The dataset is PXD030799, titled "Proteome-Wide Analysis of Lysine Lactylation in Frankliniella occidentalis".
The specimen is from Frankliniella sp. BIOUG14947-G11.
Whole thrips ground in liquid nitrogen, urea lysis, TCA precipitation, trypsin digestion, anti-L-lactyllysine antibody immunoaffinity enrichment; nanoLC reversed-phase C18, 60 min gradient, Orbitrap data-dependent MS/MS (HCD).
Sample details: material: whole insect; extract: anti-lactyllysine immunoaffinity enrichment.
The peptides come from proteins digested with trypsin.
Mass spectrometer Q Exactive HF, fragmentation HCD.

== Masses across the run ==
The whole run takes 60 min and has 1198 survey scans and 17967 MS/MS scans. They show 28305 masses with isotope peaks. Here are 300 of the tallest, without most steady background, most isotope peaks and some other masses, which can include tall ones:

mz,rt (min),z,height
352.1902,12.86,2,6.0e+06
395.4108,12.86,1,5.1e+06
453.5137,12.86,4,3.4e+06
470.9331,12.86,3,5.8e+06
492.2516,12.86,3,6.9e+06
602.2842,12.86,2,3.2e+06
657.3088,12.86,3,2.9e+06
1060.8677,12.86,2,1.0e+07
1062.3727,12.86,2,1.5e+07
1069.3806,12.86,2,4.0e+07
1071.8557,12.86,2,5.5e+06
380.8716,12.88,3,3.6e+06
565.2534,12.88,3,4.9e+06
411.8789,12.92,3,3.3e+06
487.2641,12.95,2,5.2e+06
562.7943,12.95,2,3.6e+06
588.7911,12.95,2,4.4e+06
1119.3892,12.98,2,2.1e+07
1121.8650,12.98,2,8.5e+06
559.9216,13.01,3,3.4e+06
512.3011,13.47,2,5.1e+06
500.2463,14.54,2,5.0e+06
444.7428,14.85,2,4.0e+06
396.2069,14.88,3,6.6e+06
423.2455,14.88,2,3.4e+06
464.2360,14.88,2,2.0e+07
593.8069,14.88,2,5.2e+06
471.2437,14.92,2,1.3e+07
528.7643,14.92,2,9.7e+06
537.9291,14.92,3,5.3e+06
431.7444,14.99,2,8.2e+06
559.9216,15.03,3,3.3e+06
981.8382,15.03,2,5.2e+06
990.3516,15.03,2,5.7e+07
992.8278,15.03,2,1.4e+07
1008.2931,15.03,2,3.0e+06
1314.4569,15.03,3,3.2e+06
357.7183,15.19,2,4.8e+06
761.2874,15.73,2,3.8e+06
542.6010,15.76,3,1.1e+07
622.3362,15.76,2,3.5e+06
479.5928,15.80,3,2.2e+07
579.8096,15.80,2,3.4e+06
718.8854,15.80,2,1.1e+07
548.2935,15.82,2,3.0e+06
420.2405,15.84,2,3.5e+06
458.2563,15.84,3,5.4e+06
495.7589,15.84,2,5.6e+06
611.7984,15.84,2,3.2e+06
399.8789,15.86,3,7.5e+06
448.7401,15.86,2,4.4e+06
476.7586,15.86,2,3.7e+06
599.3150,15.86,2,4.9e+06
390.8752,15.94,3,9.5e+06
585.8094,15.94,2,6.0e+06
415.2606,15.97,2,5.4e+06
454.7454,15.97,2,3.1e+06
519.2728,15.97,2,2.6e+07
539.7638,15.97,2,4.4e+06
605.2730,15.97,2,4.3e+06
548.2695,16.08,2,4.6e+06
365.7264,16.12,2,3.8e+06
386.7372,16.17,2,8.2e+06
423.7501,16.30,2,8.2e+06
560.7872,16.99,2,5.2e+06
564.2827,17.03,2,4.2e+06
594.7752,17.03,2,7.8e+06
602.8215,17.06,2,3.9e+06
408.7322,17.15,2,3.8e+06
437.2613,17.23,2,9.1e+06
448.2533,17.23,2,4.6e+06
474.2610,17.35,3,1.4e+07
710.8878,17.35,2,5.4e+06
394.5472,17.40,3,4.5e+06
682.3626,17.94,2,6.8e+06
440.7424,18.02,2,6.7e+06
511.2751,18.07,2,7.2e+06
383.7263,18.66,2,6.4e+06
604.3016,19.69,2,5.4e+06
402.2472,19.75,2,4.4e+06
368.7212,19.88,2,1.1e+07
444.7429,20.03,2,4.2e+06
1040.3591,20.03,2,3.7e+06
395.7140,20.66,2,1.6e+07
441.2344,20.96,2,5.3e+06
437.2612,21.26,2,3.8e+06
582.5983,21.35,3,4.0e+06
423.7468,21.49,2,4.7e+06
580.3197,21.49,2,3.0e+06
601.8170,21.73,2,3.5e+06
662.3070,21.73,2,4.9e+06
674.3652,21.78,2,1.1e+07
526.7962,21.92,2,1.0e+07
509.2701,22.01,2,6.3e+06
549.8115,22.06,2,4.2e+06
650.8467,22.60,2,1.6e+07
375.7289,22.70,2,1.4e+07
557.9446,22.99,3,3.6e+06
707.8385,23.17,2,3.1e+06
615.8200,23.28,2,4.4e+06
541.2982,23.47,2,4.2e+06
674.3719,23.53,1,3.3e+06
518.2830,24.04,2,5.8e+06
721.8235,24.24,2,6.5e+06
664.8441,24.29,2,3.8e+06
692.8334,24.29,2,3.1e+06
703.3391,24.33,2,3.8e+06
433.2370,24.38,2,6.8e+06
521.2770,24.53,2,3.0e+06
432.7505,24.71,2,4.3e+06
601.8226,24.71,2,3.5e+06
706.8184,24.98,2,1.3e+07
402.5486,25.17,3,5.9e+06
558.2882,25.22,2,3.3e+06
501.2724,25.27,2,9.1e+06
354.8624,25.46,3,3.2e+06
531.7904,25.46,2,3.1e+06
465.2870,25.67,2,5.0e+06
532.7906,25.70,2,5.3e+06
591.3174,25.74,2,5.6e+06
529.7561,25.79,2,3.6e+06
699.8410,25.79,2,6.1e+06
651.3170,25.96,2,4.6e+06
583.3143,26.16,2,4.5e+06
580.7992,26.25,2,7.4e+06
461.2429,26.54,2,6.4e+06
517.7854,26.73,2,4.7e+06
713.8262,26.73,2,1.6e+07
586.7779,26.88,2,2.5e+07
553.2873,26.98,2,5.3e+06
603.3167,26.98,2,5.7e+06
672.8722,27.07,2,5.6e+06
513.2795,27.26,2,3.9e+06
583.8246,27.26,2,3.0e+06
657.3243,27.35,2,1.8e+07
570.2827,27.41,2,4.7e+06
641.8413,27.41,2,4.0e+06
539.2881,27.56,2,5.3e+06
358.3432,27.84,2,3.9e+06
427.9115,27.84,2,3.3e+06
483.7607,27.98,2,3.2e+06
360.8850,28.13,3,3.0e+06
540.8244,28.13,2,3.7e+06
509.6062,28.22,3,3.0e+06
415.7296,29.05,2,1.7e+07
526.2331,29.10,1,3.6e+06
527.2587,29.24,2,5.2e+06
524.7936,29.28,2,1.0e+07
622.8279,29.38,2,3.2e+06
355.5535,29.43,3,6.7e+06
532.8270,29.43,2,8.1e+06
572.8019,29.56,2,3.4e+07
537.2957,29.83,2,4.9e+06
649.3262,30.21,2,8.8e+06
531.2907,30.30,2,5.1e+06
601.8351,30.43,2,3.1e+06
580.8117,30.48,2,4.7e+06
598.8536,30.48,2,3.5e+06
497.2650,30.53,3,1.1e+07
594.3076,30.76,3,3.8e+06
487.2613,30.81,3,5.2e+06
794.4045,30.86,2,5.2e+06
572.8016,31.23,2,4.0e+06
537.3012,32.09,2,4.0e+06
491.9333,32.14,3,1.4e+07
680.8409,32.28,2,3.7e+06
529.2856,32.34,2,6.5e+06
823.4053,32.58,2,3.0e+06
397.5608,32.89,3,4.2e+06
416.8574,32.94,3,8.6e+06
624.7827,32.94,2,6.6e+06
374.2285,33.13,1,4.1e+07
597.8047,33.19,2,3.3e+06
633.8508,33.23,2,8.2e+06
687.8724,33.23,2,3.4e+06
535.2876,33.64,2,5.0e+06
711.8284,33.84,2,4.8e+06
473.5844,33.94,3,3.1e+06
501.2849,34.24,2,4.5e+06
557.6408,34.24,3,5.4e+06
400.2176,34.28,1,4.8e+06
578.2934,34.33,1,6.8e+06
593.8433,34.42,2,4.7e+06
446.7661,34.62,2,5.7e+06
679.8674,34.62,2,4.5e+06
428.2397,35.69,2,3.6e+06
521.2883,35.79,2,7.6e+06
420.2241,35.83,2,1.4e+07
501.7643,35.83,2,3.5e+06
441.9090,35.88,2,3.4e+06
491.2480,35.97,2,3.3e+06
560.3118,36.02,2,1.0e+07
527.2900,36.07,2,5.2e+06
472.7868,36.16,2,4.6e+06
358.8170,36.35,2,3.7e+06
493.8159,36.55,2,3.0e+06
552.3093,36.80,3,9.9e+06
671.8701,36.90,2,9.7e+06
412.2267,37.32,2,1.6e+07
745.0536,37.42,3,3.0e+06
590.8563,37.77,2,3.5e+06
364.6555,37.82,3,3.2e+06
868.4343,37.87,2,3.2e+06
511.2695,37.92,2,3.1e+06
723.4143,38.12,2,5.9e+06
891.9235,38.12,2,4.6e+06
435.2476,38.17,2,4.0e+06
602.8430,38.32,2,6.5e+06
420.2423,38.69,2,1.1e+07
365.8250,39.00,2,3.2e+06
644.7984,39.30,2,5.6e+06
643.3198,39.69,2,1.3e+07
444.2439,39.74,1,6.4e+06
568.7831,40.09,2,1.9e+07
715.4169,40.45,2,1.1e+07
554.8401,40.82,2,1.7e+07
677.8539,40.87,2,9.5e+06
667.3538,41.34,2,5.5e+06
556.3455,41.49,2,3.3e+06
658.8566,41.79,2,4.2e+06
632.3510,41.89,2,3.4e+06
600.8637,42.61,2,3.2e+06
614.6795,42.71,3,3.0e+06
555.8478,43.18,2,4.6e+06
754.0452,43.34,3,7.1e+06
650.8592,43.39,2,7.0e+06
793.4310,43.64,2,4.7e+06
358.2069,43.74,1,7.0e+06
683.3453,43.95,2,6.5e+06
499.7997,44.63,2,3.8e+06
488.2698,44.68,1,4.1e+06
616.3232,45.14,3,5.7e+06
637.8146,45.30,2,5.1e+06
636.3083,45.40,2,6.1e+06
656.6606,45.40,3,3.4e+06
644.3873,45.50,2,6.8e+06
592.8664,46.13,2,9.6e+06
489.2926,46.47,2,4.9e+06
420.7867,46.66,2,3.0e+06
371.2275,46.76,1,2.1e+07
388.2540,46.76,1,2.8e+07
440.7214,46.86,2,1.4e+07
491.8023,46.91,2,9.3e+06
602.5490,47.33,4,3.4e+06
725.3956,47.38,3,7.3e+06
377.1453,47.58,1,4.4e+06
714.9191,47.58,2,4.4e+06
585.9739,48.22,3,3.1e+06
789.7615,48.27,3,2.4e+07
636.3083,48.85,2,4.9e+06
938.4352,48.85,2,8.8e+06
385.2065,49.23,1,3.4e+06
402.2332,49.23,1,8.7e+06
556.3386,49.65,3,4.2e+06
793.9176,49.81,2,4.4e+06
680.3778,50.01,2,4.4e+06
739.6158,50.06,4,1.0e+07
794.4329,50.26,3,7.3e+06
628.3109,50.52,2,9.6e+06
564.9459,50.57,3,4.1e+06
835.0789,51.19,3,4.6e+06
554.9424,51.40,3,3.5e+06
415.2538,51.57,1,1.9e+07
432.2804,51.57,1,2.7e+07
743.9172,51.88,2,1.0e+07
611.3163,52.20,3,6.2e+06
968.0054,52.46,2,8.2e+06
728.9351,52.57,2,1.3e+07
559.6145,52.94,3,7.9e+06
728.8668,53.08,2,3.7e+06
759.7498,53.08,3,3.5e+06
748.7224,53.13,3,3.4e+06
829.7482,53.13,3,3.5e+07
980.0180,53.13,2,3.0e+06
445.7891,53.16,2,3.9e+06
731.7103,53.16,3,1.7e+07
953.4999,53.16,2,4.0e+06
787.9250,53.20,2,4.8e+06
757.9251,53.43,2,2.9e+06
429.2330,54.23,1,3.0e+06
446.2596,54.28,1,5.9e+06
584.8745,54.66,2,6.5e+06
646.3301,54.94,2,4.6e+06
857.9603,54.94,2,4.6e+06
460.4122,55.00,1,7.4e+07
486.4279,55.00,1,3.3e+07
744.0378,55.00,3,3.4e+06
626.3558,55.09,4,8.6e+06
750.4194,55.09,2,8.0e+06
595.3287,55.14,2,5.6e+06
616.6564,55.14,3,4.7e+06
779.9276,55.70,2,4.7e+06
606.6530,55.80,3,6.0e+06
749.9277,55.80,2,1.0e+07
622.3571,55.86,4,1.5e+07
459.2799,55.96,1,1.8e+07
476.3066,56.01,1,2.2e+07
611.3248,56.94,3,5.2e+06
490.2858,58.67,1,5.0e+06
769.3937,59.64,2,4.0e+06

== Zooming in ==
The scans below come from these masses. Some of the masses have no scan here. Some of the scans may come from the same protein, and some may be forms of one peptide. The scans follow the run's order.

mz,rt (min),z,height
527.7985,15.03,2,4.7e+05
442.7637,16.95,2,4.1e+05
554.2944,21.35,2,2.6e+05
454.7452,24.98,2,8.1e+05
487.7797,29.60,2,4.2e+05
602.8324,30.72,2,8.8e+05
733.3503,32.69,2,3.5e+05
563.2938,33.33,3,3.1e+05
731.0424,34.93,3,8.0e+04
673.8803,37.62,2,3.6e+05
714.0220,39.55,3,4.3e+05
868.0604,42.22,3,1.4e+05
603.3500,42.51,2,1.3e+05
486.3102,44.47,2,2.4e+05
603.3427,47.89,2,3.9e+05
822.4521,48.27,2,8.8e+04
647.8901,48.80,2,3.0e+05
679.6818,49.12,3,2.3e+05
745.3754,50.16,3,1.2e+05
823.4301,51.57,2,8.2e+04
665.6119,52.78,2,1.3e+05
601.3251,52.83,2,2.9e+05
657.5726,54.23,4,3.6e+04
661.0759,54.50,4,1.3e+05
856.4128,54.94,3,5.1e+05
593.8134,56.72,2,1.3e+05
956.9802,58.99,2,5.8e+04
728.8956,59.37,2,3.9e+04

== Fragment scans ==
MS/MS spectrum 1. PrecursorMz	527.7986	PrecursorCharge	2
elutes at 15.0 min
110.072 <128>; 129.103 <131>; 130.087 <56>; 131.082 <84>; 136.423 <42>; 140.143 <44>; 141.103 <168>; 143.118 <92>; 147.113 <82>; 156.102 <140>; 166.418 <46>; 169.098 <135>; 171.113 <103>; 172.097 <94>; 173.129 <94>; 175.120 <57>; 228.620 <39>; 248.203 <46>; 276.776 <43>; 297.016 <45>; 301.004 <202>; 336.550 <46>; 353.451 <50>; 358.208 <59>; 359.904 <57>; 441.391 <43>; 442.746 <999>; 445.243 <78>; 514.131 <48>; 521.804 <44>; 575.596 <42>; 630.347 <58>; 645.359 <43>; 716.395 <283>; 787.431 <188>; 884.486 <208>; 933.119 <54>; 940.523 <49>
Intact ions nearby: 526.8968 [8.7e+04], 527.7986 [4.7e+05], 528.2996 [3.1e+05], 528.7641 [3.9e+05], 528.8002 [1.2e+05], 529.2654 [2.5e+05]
Candidate: VAPAAK[+72.0211]SPNK
Confidence: probable, 90%
Lower-ranked matches: nothing close
Protein: Large ribosomal subunit protein uL30 (LOC113208953, A0A6J1SL56, Frankliniella occidentalis)
Assignments: 147.113 y1 +K; 358.208 y3 +PN; 445.243 y4 +S; 645.359 y5 +K[+72.0211]; 716.395 y6 +A; 787.431 y7 +A; 884.486 y8 +P; 442.746 y8²⁺; 171.113 b2 +VA; 129.103 y1-H2O; 130.087 y1-NH3; 143.118 a2; 141.103 internal-AP-CO; 169.098 internal-AP

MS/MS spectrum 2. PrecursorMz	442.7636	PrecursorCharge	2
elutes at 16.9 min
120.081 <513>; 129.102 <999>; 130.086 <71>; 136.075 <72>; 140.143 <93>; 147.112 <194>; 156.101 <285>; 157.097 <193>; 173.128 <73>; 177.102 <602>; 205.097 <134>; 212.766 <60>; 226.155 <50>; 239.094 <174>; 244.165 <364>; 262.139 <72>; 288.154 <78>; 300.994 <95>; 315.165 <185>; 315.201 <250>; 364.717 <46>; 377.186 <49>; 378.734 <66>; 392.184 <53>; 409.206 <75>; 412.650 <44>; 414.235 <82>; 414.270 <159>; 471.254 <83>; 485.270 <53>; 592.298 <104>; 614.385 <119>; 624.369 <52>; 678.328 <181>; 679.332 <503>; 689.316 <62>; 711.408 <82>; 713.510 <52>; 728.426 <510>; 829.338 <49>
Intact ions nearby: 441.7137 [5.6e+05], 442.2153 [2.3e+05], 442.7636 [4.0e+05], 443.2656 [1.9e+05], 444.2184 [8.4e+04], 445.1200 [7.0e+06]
Candidate: GVNK[+72.0211]VAPK
Confidence: probable, 90%
Lower-ranked matches: nothing close
Protein: Large ribosomal subunit protein uL30 (LOC113208953, A0A6J1SL56, Frankliniella occidentalis)
Assignments: 147.112 y1 +K; 244.165 y2 +P; 315.201 y3 +A; 414.270 y4 +V; 614.385 y5 +K[+72.0211]; 728.426 y6 +N; 364.717 y6²⁺; 157.097 b2 +GV; 471.254 b4 +NK[+72.0211]; 130.086 y1-NH3; 226.155 y2-H2O; 711.408 y6-NH3; 129.102 a2; 315.165 internal-NK[+72.0211]; 414.235 internal-VNK[+72.0211]; 485.270 internal-NK[+72.0211]VA

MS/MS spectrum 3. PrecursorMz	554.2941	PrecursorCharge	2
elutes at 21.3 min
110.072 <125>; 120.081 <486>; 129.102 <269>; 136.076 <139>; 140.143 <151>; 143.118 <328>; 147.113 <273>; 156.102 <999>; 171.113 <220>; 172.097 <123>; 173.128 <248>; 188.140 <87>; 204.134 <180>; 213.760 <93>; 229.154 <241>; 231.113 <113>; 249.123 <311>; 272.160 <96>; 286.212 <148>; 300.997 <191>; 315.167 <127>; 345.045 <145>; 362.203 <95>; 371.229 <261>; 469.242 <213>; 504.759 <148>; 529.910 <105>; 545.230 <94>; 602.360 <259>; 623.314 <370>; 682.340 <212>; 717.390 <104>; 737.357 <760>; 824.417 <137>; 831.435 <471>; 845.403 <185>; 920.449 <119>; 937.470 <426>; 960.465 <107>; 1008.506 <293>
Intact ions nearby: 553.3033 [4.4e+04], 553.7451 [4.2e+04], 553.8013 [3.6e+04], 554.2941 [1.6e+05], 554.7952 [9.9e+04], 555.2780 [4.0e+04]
Candidate: VAK[+72.0211]NGGFSAGK
Confidence: probable, 90%
Lower-ranked matches: nothing close
Protein: glutathione transferase (LOC113208988, A0A6J1SUA2, Frankliniella occidentalis)
Assignments: 147.113 y1 +K; 204.134 y2 +G; 362.203 y4 +SA; 623.314 y7 +GGF; 737.357 y8 +N; 937.470 y9 +K[+72.0211]; 469.242 y9²⁺; 1008.506 y10 +A; 504.759 y10²⁺; 171.113 b2 +VA; 371.229 b3 +K[+72.0211]; 129.102 y1-H2O; 920.449 y9-NH3; 143.118 a2; 272.160 internal-AK[+72.0211]; 315.167 internal-K[+72.0211]N; 120.081 imm F

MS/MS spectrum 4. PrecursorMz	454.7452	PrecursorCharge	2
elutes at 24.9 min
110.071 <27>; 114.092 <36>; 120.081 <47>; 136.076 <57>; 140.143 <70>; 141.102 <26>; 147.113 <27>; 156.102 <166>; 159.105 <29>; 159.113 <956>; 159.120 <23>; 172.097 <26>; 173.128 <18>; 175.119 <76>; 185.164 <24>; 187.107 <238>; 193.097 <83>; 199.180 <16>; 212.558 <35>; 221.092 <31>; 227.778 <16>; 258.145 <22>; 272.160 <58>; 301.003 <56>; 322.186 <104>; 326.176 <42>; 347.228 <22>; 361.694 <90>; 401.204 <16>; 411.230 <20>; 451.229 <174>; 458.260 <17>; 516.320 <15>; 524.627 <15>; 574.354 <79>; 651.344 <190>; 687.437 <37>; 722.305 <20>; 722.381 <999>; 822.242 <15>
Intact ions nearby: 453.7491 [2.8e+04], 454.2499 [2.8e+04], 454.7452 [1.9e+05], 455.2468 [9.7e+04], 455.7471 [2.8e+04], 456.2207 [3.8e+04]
Candidate: SVAK[+72.0211]EFR
Confidence: favoured, 75%
Lower-ranked matches: nothing close
Protein: Protein disulfide-isomerase (LOC113202737, A0A6J1RV84, Frankliniella occidentalis), if the peptide is right
Assignments: 175.119 y1 +R; 322.186 y2 +F; 451.229 y3 +E; 651.344 y4 +K[+72.0211]; 326.176 y4²⁺; 722.381 y5 +A; 361.694 y5²⁺; 411.230 y6²⁺ +V; 187.107 b2 +SV; 258.145 b3 +A; 458.260 b4 +K[+72.0211]; 159.113 a2; 272.160 internal-AK[+72.0211]; 401.204 internal-AK[+72.0211]E; 120.081 imm F

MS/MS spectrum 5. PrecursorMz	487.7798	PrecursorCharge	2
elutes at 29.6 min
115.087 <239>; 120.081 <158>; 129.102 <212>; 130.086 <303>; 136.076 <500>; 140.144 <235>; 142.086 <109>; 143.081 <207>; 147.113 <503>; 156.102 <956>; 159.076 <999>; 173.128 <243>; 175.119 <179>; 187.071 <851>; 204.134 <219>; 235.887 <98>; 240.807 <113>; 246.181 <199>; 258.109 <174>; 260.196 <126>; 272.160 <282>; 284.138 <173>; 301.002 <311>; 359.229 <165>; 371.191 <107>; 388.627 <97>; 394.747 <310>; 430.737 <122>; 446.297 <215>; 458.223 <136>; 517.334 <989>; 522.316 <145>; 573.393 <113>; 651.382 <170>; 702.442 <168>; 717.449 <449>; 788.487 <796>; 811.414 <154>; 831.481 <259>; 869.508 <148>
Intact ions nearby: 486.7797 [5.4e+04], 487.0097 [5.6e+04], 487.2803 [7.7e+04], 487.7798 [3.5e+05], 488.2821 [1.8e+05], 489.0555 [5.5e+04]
Candidate: DAAK[+72.0211]ASLVK
Confidence: probable, 90%
Lower-ranked matches: nothing close
Protein: Large ribosomal subunit protein uL30 (LOC113208953, A0A6J1SL56, Frankliniella occidentalis)
Assignments: 147.113 y1 +K; 246.181 y2 +V; 446.297 y4 +SL; 517.334 y5 +A; 717.449 y6 +K[+72.0211]; 359.229 y6²⁺; 788.487 y7 +A; 394.747 y7²⁺; 187.071 b2 +DA; 258.109 b3 +A; 458.223 b4 +K[+72.0211]; 129.102 y1-H2O; 130.086 y1-NH3; 811.414 b8-NH3; 159.076 a2; 115.087 internal-AA-CO; 143.081 internal-AA; 272.160 internal-AK[+72.0211]

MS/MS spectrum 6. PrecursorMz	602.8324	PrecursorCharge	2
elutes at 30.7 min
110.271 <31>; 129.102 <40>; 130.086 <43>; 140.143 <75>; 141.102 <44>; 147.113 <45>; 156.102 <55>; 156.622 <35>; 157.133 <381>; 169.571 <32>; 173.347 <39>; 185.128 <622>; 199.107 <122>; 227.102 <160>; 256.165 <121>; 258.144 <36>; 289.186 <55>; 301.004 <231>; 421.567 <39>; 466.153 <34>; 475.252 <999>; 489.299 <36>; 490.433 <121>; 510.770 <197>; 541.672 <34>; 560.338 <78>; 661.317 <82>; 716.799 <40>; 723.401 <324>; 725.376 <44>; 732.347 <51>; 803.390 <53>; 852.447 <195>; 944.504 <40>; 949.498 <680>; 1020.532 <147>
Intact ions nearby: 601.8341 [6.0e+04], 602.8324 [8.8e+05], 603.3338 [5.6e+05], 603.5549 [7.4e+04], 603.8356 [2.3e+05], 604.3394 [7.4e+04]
Candidate: ALAPEYAK[+72.0211]AAK
Confidence: probable, 90%
Lower-ranked matches: nothing close
Protein: Protein disulfide-isomerase (LOC113202737, A0A6J1RV84, Frankliniella occidentalis)
Assignments: 147.113 y1 +K; 289.186 y3 +AA; 489.299 y4 +K[+72.0211]; 560.338 y5 +A; 723.401 y6 +Y; 852.447 y7 +E; 949.498 y8 +P; 475.252 y8²⁺; 1020.532 y9 +A; 510.770 y9²⁺; 185.128 b2 +AL; 256.165 b3 +A; 129.102 y1-H2O; 130.086 y1-NH3; 157.133 a2; 199.107 internal-PE-CO; 227.102 internal-PE; 661.317 internal-PEYAK[+72.0211]

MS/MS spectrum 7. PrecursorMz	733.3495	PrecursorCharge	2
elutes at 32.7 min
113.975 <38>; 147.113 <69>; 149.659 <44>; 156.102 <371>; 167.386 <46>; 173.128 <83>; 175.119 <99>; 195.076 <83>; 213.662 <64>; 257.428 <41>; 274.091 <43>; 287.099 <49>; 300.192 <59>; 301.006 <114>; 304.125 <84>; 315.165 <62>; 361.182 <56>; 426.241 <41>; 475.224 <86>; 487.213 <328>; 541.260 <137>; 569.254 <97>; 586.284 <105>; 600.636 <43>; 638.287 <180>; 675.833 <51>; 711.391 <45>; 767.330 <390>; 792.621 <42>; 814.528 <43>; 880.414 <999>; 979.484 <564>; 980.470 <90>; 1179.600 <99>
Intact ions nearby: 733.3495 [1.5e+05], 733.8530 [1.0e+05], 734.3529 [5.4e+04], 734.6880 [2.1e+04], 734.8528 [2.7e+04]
Candidate: GDNK[+72.0211]VIEYNGER
Confidence: probable, 90%
Lower-ranked matches: nothing close
Protein: Protein disulfide-isomerase (LOC113202737, A0A6J1RV84, Frankliniella occidentalis)
Assignments: 175.119 y1 +R; 361.182 y3 +GE; 475.224 y4 +N; 638.287 y5 +Y; 767.330 y6 +E; 880.414 y7 +I; 979.484 y8 +V; 1179.600 y9 +K[+72.0211]; 287.099 b3 +GDN; 487.213 b4 +K[+72.0211]; 586.284 b5 +V; 569.254 b5-NH3; 300.192 internal-K[+72.0211]V; 315.165 internal-NK[+72.0211]

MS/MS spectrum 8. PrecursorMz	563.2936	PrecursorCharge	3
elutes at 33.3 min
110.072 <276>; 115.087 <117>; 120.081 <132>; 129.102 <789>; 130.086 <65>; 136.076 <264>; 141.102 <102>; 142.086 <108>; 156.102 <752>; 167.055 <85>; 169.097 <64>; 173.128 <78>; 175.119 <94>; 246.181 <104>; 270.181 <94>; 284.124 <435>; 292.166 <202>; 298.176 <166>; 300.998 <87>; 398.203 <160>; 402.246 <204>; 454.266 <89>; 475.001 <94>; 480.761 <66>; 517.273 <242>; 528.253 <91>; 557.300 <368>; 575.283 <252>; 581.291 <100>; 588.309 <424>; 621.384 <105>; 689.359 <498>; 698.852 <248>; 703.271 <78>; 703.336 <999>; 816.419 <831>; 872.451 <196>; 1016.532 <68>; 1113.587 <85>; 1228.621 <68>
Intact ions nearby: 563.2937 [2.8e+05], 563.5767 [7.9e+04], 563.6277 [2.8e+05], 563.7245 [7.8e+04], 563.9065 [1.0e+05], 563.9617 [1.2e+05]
Candidate: YKPADPK[+72.0211]LDADNIR
Confidence: probable, 90%
Lower-ranked matches: nothing close
Protein: Protein disulfide-isomerase (LOC113202737, A0A6J1RV84, Frankliniella occidentalis)
Assignments: 175.119 y1 +R; 402.246 y3 +NI; 517.273 y4 +D; 588.309 y5 +A; 703.336 y6 +D; 816.419 y7 +L; 1016.532 y8 +K[+72.0211]; 1113.587 y9 +P; 557.300 y9²⁺; 1228.621 y10 +D; 698.852 y12²⁺ +PA; 292.166 b2 +YK; 575.283 b5 +PAD; 872.451 b7 +PK[+72.0211]; 141.102 internal-PA-CO; 169.097 internal-PA; 270.181 internal-PK[+72.0211]-CO; 284.124 internal-PAD; 298.176 internal-PK[+72.0211]; 581.291 internal-PADPK[+72.0211]; 136.076 imm Y

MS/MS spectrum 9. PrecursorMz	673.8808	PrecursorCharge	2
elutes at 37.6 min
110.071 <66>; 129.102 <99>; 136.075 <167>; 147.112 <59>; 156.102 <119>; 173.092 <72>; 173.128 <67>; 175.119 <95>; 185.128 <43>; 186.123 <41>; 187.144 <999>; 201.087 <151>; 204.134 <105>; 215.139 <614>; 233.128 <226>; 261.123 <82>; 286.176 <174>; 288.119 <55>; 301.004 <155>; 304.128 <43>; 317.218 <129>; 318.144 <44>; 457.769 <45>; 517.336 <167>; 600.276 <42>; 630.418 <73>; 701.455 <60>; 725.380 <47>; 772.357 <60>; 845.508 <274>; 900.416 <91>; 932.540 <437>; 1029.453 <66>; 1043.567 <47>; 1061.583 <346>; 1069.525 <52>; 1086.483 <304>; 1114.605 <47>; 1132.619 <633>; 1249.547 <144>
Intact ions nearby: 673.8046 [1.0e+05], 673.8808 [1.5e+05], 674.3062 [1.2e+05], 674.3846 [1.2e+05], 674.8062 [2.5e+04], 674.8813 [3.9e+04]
Candidate: TLAESGSAIK[+72.0211]LGK
Confidence: probable, 90%
Lower-ranked matches: nothing close
Protein: Protein disulfide-isomerase (LOC113202737, A0A6J1RV84, Frankliniella occidentalis)
Assignments: 147.112 y1 +K; 204.134 y2 +G; 317.218 y3 +L; 517.336 y4 +K[+72.0211]; 630.418 y5 +I; 701.455 y6 +A; 845.508 y8 +GS; 932.540 y9 +S; 1061.583 y10 +E; 1132.619 y11 +A; 215.139 b2 +TL; 286.176 b3 +A; 129.102 y1-H2O; 186.123 y2-H2O; 457.769 y9-H2O²⁺; 1043.567 y10-H2O; 1114.605 y11-H2O; 187.144 a2; 173.092 internal-AE-CO; 185.128 internal-LA; 201.087 internal-AE; 288.119 internal-AES

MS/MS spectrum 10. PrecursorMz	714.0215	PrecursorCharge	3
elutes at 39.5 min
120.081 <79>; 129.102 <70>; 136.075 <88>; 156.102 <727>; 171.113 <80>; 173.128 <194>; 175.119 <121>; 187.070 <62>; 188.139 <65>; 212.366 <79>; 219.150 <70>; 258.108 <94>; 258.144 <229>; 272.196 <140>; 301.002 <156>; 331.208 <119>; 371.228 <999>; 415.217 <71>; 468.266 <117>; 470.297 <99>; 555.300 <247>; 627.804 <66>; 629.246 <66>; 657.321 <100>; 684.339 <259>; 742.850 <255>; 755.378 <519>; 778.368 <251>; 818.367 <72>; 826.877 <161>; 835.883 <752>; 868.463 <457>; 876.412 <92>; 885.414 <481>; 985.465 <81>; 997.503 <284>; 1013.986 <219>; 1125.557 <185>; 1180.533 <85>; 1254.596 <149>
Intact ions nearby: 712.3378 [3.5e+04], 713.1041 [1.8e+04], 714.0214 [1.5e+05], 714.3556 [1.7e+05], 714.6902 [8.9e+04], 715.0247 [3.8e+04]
Candidate: LGK[+72.0211]VDATEEQELAESHGVR
Confidence: probable, 90%
Lower-ranked matches: nothing close
Protein: Protein disulfide-isomerase (LOC113202737, A0A6J1RV84, Frankliniella occidentalis)
Assignments: 175.119 y1 +R; 331.208 y3 +GV; 468.266 y4 +H; 555.300 y5 +S; 684.339 y6 +E; 755.378 y7 +A; 868.463 y8 +L; 997.503 y9 +E; 1125.557 y10 +Q; 1254.596 y11 +E; 627.804 y11²⁺; 742.850 y13²⁺ +TE; 778.368 y14²⁺ +A; 835.883 y15²⁺ +D; 885.414 y16²⁺ +V; 985.465 y17²⁺ +K[+72.0211]; 657.321 y17³⁺; 1013.986 y18²⁺ +G; 171.113 b2 +LG; 371.228 b3 +K[+72.0211]; 470.297 b4 +V; 826.877 y15-H2O²⁺; 876.412 y16-H2O²⁺; 187.070 internal-DA; 258.108 internal-EQ; 258.144 internal-GK[+72.0211]; 415.217 internal-K[+72.0211]VD

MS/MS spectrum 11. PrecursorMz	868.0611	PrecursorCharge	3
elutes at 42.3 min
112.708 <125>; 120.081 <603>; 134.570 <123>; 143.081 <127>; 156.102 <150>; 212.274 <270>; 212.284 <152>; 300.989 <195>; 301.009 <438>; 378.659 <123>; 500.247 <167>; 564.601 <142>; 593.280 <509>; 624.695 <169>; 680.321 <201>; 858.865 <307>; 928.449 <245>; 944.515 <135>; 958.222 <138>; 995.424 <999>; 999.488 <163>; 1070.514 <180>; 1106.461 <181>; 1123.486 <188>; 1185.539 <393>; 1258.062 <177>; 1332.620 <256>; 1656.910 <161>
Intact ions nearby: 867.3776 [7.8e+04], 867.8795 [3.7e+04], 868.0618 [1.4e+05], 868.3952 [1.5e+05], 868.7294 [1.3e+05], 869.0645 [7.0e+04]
Candidate: AVK[+72.0211]HYEQAADFFQGEESSSSANK
Confidence: uncertain, 40%
Lower-ranked matches: nothing close
Protein: Alpha-soluble NSF attachment protein (LOC113217614, A0A6J1TRQ2, Frankliniella occidentalis), if the peptide is right
Assignments: 593.280 y6; 680.321 y7 +S; 995.424 y10 +GEE; 1123.486 y11 +Q; 928.449 b7; 999.488 b8 +A; 500.247 b8²⁺; 1070.514 b9 +A; 1185.539 b10 +D; 1332.620 b11 +F; 1106.461 y11-NH3; 143.081 internal-AA; 120.081 imm F

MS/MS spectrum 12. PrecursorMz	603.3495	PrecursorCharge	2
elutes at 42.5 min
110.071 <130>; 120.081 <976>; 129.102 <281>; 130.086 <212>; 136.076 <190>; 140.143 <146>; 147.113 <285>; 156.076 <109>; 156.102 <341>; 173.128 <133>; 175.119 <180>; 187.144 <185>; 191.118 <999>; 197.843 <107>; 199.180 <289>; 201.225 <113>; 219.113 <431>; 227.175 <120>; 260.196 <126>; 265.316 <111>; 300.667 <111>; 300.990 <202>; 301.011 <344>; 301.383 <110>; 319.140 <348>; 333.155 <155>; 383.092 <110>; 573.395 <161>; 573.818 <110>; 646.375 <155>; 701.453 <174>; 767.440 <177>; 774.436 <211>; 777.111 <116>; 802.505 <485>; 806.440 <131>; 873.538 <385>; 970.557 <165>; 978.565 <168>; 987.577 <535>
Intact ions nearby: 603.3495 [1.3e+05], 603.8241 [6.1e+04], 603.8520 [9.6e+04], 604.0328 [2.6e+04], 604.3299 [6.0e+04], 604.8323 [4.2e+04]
Candidate: AFNATQK[+72.0211]LLK
Confidence: probable, 90%
Lower-ranked matches: nothing close
Protein: Phosphoribosylformylglycinamidine synthase (LOC113202276, A0A6J1RZ23, Frankliniella occidentalis)
Assignments: 147.113 y1 +K; 260.196 y2 +L; 573.395 y4 +K[+72.0211]L; 701.453 y5 +Q; 802.505 y6 +T; 873.538 y7 +A; 987.577 y8 +N; 219.113 b2 +AF; 333.155 b3 +N; 129.102 y1-H2O; 130.086 y1-NH3; 970.557 y8-NH3; 191.118 a2; 199.180 internal-LL-CO; 227.175 internal-LL; 120.081 imm F

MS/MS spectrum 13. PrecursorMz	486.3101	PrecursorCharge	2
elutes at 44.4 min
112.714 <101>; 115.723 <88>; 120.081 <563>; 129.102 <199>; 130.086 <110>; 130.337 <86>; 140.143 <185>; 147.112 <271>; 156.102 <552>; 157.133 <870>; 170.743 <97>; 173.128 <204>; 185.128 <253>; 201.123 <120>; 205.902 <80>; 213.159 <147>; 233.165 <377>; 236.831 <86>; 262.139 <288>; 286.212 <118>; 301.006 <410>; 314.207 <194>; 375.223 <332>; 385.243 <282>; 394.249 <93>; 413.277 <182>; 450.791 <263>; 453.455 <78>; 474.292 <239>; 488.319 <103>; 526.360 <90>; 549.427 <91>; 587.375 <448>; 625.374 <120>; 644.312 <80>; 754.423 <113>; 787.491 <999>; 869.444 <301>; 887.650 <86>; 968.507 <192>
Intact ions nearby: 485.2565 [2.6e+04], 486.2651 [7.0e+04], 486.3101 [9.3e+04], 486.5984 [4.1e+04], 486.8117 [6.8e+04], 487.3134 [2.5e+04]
Candidate: ALK[+72.0211]LVLDK
Confidence: probable, 90%
Lower-ranked matches: nothing close
Protein: Proliferation-associated protein 2G4 (LOC113205647, A0A6J1SET5, Frankliniella occidentalis)
Assignments: 147.112 y1 +K; 262.139 y2 +D; 375.223 y3 +L; 474.292 y4 +V; 587.375 y5 +L; 787.491 y6 +K[+72.0211]; 394.249 y6²⁺; 450.791 y7²⁺ +L; 185.128 b2 +AL; 385.243 b3 +K[+72.0211]; 129.102 y1-H2O; 130.086 y1-NH3; 157.133 a2; 213.159 internal-LV; 286.212 internal-LK[+72.0211]-CO; 314.207 internal-LK[+72.0211]; 413.277 internal-K[+72.0211]LV; 526.360 internal-LK[+72.0211]LV

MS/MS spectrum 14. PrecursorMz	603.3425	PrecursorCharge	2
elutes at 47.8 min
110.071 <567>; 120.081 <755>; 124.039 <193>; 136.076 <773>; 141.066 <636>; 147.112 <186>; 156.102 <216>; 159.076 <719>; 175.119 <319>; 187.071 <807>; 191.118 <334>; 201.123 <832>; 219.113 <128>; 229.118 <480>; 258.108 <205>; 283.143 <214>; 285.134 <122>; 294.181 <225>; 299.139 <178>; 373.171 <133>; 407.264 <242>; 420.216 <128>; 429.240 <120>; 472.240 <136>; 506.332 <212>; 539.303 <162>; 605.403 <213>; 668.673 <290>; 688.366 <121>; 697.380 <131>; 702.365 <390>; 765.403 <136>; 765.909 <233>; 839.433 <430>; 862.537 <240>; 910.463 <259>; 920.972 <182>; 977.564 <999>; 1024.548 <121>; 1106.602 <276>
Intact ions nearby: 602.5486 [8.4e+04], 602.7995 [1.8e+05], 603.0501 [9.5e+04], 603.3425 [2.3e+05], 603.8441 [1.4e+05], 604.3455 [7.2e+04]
Candidate: VEDGK[+72.0211]VVLFK
Confidence: probable, 90%
Lower-ranked matches: nothing close
Protein: Protein disulfide-isomerase (LOC113202737, A0A6J1RV84, Frankliniella occidentalis)
Assignments: 147.112 y1 +K; 294.181 y2 +F; 407.264 y3 +L; 506.332 y4 +V; 605.403 y5 +V; 862.537 y7 +GK[+72.0211]; 977.564 y8 +D; 1106.602 y9 +E; 229.118 b2 +VE; 201.123 a2; 373.171 internal-DGK[+72.0211]; 472.240 internal-DGK[+72.0211]V; 120.081 imm F

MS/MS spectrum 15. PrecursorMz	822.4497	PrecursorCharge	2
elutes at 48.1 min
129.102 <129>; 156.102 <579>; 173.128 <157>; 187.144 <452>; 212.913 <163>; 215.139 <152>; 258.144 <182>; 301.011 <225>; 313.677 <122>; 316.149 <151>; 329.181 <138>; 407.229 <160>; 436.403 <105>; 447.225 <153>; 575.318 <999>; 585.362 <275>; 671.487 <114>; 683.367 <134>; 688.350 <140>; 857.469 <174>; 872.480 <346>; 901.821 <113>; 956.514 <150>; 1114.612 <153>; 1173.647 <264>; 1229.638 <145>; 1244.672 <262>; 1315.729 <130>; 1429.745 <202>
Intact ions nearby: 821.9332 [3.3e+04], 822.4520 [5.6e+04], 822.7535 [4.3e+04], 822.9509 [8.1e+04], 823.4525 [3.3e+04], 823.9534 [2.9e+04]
Candidate: SAVAAATK[+72.0211]SPLPPFSK
Confidence: uncertain, 40%
Lower-ranked matches: nothing close
Protein: Delta(3,5)-Delta(2,4)-dienoyl-CoA isomerase, mitochondrial (LOC113210193, A0A6J1SWX2, Frankliniella occidentalis), if the peptide is right
Assignments: 575.318 y5; 872.480 y8 +SPL; 1173.647 y10 +TK[+72.0211]; 1244.672 y11 +A; 1315.729 y12 +A; 258.144 b3 +SAV; 329.181 b4 +A; 956.514 b10; 129.102 y1-H2O

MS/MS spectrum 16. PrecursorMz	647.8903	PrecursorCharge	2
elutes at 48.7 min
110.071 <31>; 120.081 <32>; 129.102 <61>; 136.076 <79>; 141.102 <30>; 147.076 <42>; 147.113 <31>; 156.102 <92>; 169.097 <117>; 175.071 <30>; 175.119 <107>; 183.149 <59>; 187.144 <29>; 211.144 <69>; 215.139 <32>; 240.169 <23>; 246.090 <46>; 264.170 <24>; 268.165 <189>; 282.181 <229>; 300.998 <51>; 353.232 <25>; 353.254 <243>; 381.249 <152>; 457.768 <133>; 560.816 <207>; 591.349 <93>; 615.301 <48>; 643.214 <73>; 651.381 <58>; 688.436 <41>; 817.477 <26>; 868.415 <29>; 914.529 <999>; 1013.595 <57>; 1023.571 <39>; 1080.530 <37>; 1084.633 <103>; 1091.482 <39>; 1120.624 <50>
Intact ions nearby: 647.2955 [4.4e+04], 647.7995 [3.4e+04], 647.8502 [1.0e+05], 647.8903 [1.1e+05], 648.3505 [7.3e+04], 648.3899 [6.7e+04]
Candidate: LPAVPETVLK[+72.0211]R
Confidence: probable, 85%
Lower-ranked matches: nothing close
Protein: Large ribosomal subunit protein uL30 (LOC113208953, A0A6J1SL56, Frankliniella occidentalis)
Assignments: 175.119 y1 +R; 688.436 y5; 817.477 y6 +E; 914.529 y7 +P; 457.768 y7²⁺; 1013.595 y8 +V; 1084.633 y9 +A; 591.349 y10²⁺ +P; 211.144 b2 +LP; 282.181 b3 +A; 381.249 b4 +V; 264.170 b3-H2O; 183.149 a2; 353.254 a4; 141.102 internal-PA-CO; 169.097 internal-PA; 268.165 internal-PAV

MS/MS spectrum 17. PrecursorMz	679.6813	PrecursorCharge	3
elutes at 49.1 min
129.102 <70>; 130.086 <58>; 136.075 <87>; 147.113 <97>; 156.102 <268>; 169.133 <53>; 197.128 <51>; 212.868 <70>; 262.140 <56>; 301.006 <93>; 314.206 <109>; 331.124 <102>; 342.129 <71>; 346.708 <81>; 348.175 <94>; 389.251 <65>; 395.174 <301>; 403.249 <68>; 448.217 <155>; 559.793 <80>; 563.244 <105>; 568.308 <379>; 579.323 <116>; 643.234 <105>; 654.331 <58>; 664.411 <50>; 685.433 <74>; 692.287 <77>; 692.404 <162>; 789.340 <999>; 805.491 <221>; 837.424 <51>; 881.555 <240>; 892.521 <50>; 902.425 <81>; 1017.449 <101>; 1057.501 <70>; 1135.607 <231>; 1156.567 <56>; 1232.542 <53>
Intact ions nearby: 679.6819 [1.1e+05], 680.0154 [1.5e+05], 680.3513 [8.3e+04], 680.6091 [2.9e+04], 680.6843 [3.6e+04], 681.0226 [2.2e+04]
Candidate: LK[+72.0211]QHLLSQDLPEDWDK
Confidence: probable, 90%
Lower-ranked matches: nothing close
Protein: Protein disulfide-isomerase (LOC113202737, A0A6J1RV84, Frankliniella occidentalis)
Assignments: 147.113 y1 +K; 262.140 y2 +D; 448.217 y3 +W; 563.244 y4 +D; 692.287 y5 +E; 789.340 y6 +P; 395.174 y6²⁺; 902.425 y7 +L; 1017.449 y8 +D; 1232.542 y10 +SQ; 314.206 b2 +LK[+72.0211]; 579.323 b4 +QH; 692.404 b5 +L; 346.708 b5²⁺; 805.491 b6 +L; 403.249 b6²⁺; 892.521 b7 +S; 1135.607 b9 +QD; 568.308 b9²⁺; 129.102 y1-H2O; 130.086 y1-NH3; 559.793 b9-NH3²⁺; 664.411 a5; 331.124 internal-SQD; 342.129 internal-PED; 643.234 internal-PEDWD

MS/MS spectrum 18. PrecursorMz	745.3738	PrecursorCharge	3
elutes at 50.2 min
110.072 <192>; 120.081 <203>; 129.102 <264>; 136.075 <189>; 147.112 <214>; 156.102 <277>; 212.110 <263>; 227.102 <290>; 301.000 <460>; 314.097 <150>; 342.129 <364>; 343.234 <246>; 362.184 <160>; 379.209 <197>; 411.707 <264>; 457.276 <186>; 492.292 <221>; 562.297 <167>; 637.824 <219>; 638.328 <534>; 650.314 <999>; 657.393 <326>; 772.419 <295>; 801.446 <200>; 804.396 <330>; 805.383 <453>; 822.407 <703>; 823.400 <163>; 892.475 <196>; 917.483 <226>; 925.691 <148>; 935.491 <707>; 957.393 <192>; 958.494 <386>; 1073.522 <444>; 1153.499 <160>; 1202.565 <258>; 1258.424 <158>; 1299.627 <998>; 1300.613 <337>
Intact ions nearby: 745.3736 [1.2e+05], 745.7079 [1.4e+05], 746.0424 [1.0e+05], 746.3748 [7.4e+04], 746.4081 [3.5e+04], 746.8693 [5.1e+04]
Candidate: QHLLSQDLPEDWDK[+72.0211]NPVK
Confidence: probable, 90%
Lower-ranked matches: nothing close
Protein: Protein disulfide-isomerase (LOC113202737, A0A6J1RV84, Frankliniella occidentalis)
Assignments: 147.112 y1 +K; 343.234 y3 +PV; 457.276 y4 +N; 657.393 y5 +K[+72.0211]; 772.419 y6 +D; 958.494 y7 +W; 1073.522 y8 +D; 1202.565 y9 +E; 1299.627 y10 +P; 650.314 y10²⁺; 379.209 b3 +QHL; 492.292 b4 +L; 822.407 b7 +SQD; 411.707 b7²⁺; 935.491 b8 +L; 129.102 y1-H2O; 362.184 b3-NH3; 562.297 b5-NH3; 804.396 b7-H2O; 805.383 b7-NH3; 917.483 b8-H2O; 227.102 internal-PE; 342.129 internal-PED; 110.072 imm H

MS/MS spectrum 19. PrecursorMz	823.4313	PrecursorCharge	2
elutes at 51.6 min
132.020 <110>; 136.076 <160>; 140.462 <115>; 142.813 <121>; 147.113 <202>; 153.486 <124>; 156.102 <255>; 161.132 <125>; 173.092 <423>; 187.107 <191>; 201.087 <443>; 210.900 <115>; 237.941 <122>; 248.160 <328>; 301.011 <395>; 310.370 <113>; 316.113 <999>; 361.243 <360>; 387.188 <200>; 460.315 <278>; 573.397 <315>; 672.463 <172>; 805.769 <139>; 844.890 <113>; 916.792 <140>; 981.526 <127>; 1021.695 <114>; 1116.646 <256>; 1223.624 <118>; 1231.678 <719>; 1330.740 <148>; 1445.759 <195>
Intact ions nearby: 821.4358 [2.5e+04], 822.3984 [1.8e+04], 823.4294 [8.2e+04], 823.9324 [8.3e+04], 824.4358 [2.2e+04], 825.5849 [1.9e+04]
Candidate: AEDVDDK[+72.0211]EVIVLTK
Confidence: probable, 90%
Lower-ranked matches: nothing close
Protein: Protein disulfide-isomerase (LOC113202737, A0A6J1RV84, Frankliniella occidentalis)
Assignments: 147.113 y1 +K; 248.160 y2 +T; 361.243 y3 +L; 460.315 y4 +V; 573.397 y5 +I; 672.463 y6 +V; 1116.646 y9 +DK[+72.0211]E; 1231.678 y10 +D; 1330.740 y11 +V; 1445.759 y12 +D; 201.087 b2 +AE; 316.113 b3 +D; 173.092 a2

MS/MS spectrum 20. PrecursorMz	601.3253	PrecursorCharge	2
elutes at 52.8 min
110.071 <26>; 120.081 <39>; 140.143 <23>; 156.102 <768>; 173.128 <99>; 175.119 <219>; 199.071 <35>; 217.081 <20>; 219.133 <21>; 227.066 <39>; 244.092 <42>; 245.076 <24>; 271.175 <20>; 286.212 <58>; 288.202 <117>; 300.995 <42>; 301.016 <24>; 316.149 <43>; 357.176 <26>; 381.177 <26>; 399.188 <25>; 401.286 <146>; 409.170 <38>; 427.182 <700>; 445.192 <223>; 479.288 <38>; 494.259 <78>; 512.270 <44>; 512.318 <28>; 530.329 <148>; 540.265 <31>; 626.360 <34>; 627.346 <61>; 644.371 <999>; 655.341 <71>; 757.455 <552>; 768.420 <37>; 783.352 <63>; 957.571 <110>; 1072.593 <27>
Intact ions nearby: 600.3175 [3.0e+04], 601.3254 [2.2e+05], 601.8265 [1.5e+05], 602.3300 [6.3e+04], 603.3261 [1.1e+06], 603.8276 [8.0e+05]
Candidate: EDK[+72.0211]INELLR
Confidence: probable, 90%
Lower-ranked matches: nothing close
Protein: Large ribosomal subunit protein uL30 (LOC113208953, A0A6J1SL56, Frankliniella occidentalis)
Assignments: 175.119 y1 +R; 288.202 y2 +L; 401.286 y3 +L; 530.329 y4 +E; 644.371 y5 +N; 757.455 y6 +I; 957.571 y7 +K[+72.0211]; 479.288 y7²⁺; 1072.593 y8 +D; 245.076 b2 +ED; 445.192 b3 +K[+72.0211]; 271.175 y2-NH3; 512.318 y4-H2O; 626.360 y5-H2O; 627.346 y5-NH3; 227.066 b2-H2O; 427.182 b3-H2O; 540.265 b4-H2O; 783.352 b6-H2O; 217.081 a2; 244.092 internal-NE; 316.149 internal-DK[+72.0211]; 357.176 internal-INE

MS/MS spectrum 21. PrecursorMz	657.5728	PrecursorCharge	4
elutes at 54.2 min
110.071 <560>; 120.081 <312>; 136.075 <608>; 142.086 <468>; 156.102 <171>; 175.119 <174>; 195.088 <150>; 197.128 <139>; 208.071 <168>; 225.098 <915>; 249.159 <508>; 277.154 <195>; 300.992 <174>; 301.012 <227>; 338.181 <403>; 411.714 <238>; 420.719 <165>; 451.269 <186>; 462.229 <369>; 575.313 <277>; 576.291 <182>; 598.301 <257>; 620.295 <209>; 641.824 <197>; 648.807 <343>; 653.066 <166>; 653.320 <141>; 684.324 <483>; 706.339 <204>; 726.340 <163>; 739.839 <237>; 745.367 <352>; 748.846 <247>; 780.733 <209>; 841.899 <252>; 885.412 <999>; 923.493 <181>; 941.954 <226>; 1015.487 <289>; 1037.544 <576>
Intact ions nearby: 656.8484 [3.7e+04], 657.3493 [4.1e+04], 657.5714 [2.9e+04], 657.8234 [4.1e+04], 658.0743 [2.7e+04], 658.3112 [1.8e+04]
Candidate: SHLLM[+15.9949]FLSK[+58.0055]EAGHFDQHLESAR
Confidence: favoured, 75%
Lower-ranked matches: nothing close
Protein: Protein disulfide-isomerase (LOC113202737, A0A6J1RV84, Frankliniella occidentalis), if the peptide is right
Assignments: 175.119 y1 +R; 462.229 y4 +ESA; 575.313 y5 +L; 420.719 y7²⁺ +QH; 620.295 y10²⁺ +HFD; 648.807 y11²⁺ +G; 684.324 y12²⁺ +A; 748.846 y13²⁺ +E; 841.899 y14²⁺ +K[+58.0055]; 885.412 y15²⁺ +S; 941.954 y16²⁺ +L; 1015.487 y17²⁺ +F; 726.340 y18³⁺ +M[+15.9949]; 225.098 b2 +SH; 338.181 b3 +L; 451.269 b4 +L; 598.301 b5 +M[+15.9949]; 745.367 b6 +F; 411.714 y7-H2O²⁺; 739.839 y13-H2O²⁺; 653.066 p-H2O⁴⁺; 653.320 p-NH3⁴⁺; 195.088 internal-GH; 110.071 imm H; 120.081 imm F

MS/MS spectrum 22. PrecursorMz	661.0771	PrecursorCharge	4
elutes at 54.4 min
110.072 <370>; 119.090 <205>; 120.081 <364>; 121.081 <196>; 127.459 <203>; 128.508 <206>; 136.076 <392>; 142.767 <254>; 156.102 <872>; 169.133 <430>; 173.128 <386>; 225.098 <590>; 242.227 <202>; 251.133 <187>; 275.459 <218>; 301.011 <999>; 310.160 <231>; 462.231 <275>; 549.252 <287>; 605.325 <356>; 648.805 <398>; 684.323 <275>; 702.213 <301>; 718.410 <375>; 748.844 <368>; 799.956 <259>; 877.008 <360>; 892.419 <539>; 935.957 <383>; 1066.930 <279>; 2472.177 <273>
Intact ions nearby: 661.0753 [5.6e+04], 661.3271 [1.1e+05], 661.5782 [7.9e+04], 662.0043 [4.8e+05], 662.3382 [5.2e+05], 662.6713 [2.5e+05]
Candidate: SHLLMFLSK[+86.0368]EAGHFDQHLESAR isolated at M+2
Confidence: uncertain, 40%
Lower-ranked matches: nothing close
Protein: Protein disulfide-isomerase (LOC113202737, A0A6J1RV84, Frankliniella occidentalis), if the peptide is right
Assignments: 462.231 y4; 648.805 y11²⁺; 684.323 y12²⁺ +A; 748.844 y13²⁺ +E; 225.098 b2 +SH; 110.072 imm H; 120.081 imm F

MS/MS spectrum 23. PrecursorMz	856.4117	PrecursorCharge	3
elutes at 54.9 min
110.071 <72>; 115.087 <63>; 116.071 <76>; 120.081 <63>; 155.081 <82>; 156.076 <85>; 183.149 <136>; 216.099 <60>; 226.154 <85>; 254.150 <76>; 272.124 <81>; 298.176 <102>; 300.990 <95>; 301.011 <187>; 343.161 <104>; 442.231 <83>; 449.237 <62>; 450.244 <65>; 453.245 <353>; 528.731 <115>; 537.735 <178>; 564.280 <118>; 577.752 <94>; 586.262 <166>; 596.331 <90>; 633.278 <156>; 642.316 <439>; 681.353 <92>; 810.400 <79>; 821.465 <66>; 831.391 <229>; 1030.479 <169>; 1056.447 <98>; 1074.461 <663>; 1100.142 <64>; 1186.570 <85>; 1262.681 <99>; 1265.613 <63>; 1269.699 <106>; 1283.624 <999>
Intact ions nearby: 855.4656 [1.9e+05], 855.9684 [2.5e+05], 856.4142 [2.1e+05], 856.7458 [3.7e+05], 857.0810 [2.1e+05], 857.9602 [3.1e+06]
Candidate: SFFHNPETNPLPGVGYEVEPK[+72.0211]H
Confidence: uncertain, 40%
Lower-ranked matches: nothing close
Protein: Cytochrome c oxidase subunit (LOC113202241, A0A6J1RUY0, Frankliniella occidentalis), if the peptide is right
Assignments: 156.076 y1 +H; 453.245 y3 +PK[+72.0211]; 681.353 y5 +VE; 810.400 y6 +E; 1030.479 y8 +GY; 1186.570 y10 +GV; 1283.624 y11 +P; 642.316 y11²⁺; 633.278 b5; 1074.461 b9; 537.735 b9²⁺; 586.262 b10²⁺ +P; 564.280 y4-H2O; 1265.613 y11-H2O; 1056.447 b9-H2O; 528.731 b9-H2O²⁺; 577.752 b10-NH3²⁺; 155.081 internal-PG; 216.099 internal-TN; 254.150 internal-PGV; 298.176 internal-PK[+72.0211]; 110.071 imm H; 120.081 imm F

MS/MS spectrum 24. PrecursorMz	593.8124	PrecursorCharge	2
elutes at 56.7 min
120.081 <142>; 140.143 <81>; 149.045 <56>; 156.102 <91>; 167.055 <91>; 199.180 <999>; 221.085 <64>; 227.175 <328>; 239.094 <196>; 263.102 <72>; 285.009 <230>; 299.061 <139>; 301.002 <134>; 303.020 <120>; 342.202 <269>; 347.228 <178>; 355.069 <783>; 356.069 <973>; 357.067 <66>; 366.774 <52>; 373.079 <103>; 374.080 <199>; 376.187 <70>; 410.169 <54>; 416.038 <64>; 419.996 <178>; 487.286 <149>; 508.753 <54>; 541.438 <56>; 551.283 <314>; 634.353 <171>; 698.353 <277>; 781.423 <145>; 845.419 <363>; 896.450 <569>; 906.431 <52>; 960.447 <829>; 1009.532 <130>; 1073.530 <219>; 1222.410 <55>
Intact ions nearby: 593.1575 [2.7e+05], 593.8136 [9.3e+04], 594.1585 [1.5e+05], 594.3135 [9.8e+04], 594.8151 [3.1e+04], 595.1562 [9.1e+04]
Candidate: ILDFFGM[+15.9949]K[+72.0211]K
Confidence: uncertain, 50%
Lower-ranked matches: ILDFFGM[+15.9949]KK[+72.0211] [uncertain, 40%]
Protein: Protein disulfide-isomerase (LOC113202737, A0A6J1RV84, Frankliniella occidentalis)
Assignments under the best match: 347.228 y2 +K[+72.0211]K; 551.283 y4 +GM[+15.9949]; 698.353 y5 +F; 845.419 y6 +F; 960.447 y7 +D; 1073.530 y8 +L; 227.175 b2 +IL; 342.202 b3 +D; 487.286 y4-CH4SO; 634.353 y5-CH4SO; 781.423 y6-CH4SO; 896.450 y7-CH4SO; 1009.532 y8-CH4SO; 199.180 a2; 263.102 internal-DF; 376.187 internal-LDF; 410.169 internal-DFF; 120.081 imm F

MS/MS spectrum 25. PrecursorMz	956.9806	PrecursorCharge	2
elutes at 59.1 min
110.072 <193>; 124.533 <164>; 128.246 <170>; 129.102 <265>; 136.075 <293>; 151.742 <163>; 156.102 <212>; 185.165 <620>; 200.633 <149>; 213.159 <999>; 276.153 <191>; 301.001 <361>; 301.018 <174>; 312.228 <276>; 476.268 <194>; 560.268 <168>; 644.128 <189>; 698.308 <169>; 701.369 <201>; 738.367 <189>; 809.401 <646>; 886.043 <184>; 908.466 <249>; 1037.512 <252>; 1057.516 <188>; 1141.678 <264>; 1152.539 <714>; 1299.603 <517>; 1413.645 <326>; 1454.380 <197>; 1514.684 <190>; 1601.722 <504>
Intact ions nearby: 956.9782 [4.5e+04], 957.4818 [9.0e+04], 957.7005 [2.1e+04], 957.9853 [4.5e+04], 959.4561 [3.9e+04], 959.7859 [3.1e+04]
Candidate: VLVSTNFDEVAFDK[+72.0211]EK
Confidence: probable, 90%
Lower-ranked matches: nothing close
Protein: Protein disulfide-isomerase (LOC113202737, A0A6J1RV84, Frankliniella occidentalis)
Assignments: 276.153 y2 +EK; 476.268 y3 +K[+72.0211]; 738.367 y5 +FD; 809.401 y6 +A; 908.466 y7 +V; 1037.512 y8 +E; 1152.539 y9 +D; 1299.603 y10 +F; 1413.645 y11 +N; 1514.684 y12 +T; 1601.722 y13 +S; 213.159 b2 +VL; 312.228 b3 +V; 129.102 y1-H2O; 185.165 a2

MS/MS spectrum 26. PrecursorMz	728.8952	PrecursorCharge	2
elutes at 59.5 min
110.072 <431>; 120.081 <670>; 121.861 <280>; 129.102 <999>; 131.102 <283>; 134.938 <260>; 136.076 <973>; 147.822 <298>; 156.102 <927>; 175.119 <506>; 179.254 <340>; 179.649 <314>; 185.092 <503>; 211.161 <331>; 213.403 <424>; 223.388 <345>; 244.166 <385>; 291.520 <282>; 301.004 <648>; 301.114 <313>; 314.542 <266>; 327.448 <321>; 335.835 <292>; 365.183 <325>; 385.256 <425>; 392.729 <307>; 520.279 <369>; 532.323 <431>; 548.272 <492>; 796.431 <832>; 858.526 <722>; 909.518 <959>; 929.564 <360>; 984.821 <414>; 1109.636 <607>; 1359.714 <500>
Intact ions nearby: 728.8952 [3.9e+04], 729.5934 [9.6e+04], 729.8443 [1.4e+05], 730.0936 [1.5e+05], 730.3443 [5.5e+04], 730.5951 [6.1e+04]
Candidate: PSYK[+72.0211]LTYFPIR
Confidence: probable, 90%
Lower-ranked matches: nothing close
Protein: glutathione transferase (LOC113208988, A0A6J1SUA2, Frankliniella occidentalis)
Assignments: 175.119 y1 +R; 385.256 y3 +PI; 532.323 y4 +F; 796.431 y6 +TY; 909.518 y7 +L; 1109.636 y8 +K[+72.0211]; 185.092 b2 +PS; 548.272 b4 +YK[+72.0211]; 520.279 a4; 120.081 imm F; 136.076 imm Y

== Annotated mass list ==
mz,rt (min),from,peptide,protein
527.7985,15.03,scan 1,VAPAAK[+72.0211]SPNK,Large ribosomal subunit protein uL30 (A0A6J1SL56)
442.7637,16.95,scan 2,GVNK[+72.0211]VAPK,Large ribosomal subunit protein uL30 (A0A6J1SL56)
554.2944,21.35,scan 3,VAK[+72.0211]NGGFSAGK,glutathione transferase (A0A6J1SUA2)
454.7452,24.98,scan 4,SVAK[+72.0211]EFR (uncertain),"Protein disulfide-isomerase (A0A6J1RV84), if the peptide is right"
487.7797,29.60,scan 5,DAAK[+72.0211]ASLVK,Large ribosomal subunit protein uL30 (A0A6J1SL56)
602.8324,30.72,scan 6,ALAPEYAK[+72.0211]AAK,Protein disulfide-isomerase (A0A6J1RV84)
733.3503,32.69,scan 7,GDNK[+72.0211]VIEYNGER,Protein disulfide-isomerase (A0A6J1RV84)
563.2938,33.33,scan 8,YKPADPK[+72.0211]LDADNIR,Protein disulfide-isomerase (A0A6J1RV84)
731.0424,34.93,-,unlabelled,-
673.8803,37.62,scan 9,TLAESGSAIK[+72.0211]LGK,Protein disulfide-isomerase (A0A6J1RV84)
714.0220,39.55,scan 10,LGK[+72.0211]VDATEEQELAESHGVR,Protein disulfide-isomerase (A0A6J1RV84)
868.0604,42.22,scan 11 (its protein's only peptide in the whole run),AVK[+72.0211]HYEQAADFFQGEESSSSANK (only a guess),"Alpha-soluble NSF attachment protein (A0A6J1TRQ2), if the peptide is right (rests on one peptide)"
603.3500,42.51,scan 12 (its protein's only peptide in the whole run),AFNATQK[+72.0211]LLK,Phosphoribosylformylglycinamidine synthase (A0A6J1RZ23) (rests on one peptide)
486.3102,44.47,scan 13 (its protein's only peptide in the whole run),ALK[+72.0211]LVLDK,Proliferation-associated protein 2G4 (A0A6J1SET5) (rests on one peptide)
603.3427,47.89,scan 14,VEDGK[+72.0211]VVLFK,Protein disulfide-isomerase (A0A6J1RV84)
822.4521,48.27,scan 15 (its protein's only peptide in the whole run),SAVAAATK[+72.0211]SPLPPFSK (only a guess),"Delta(3,5)-Delta(2,4)-dienoyl-CoA isomerase, mitochondrial (A0A6J1SWX2), if the peptide is right (rests on one peptide)"
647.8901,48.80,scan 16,LPAVPETVLK[+72.0211]R,Large ribosomal subunit protein uL30 (A0A6J1SL56)
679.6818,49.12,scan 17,LK[+72.0211]QHLLSQDLPEDWDK,Protein disulfide-isomerase (A0A6J1RV84)
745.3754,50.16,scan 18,QHLLSQDLPEDWDK[+72.0211]NPVK,Protein disulfide-isomerase (A0A6J1RV84)
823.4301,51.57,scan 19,AEDVDDK[+72.0211]EVIVLTK,Protein disulfide-isomerase (A0A6J1RV84)
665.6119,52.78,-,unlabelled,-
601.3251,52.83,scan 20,EDK[+72.0211]INELLR,Large ribosomal subunit protein uL30 (A0A6J1SL56)
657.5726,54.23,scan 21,SHLLM[+15.9949]FLSK[+58.0055]EAGHFDQHLESAR (uncertain),"Protein disulfide-isomerase (A0A6J1RV84), if the peptide is right"
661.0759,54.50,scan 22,SHLLMFLSK[+86.0368]EAGHFDQHLESAR isolated at M+2 (only a guess),"Protein disulfide-isomerase (A0A6J1RV84), if the peptide is right"
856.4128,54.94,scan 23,SFFHNPETNPLPGVGYEVEPK[+72.0211]H (only a guess),"Cytochrome c oxidase subunit (A0A6J1RUY0), if the peptide is right"
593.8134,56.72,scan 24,ILDFFGM[+15.9949]K[+72.0211]K (site uncertain),Protein disulfide-isomerase (A0A6J1RV84)
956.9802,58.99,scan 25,VLVSTNFDEVAFDK[+72.0211]EK,Protein disulfide-isomerase (A0A6J1RV84)
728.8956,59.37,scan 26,PSYK[+72.0211]LTYFPIR,glutathione transferase (A0A6J1SUA2)

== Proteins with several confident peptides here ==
- Scans 1, 2, 5, 16 and 20: 5 peptides of Large ribosomal subunit protein uL30 (LOC113208953, A0A6J1SL56, Frankliniella occidentalis). These scans cover residues 11-20, 25-35, 40-48, 111-118 and 251-259 of its 262 residues.
- Scans 3 and 26: 2 peptides of glutathione transferase (LOC113208988, A0A6J1SUA2, Frankliniella occidentalis). These scans cover residues 2-12 and 137-147 of its 205 residues.
- Scans 6, 7, 8, 9, 10, 14, 17, 18, 19, 24 and 25: 11 peptides of Protein disulfide-isomerase (LOC113202737, A0A6J1RV84, Frankliniella occidentalis). These scans cover residues 19-32, 59-98, 197-206, 300-308, 326-339, 350-385 and 448-459 of its 497 residues. Scans 4, 21 and 22 may belong here too.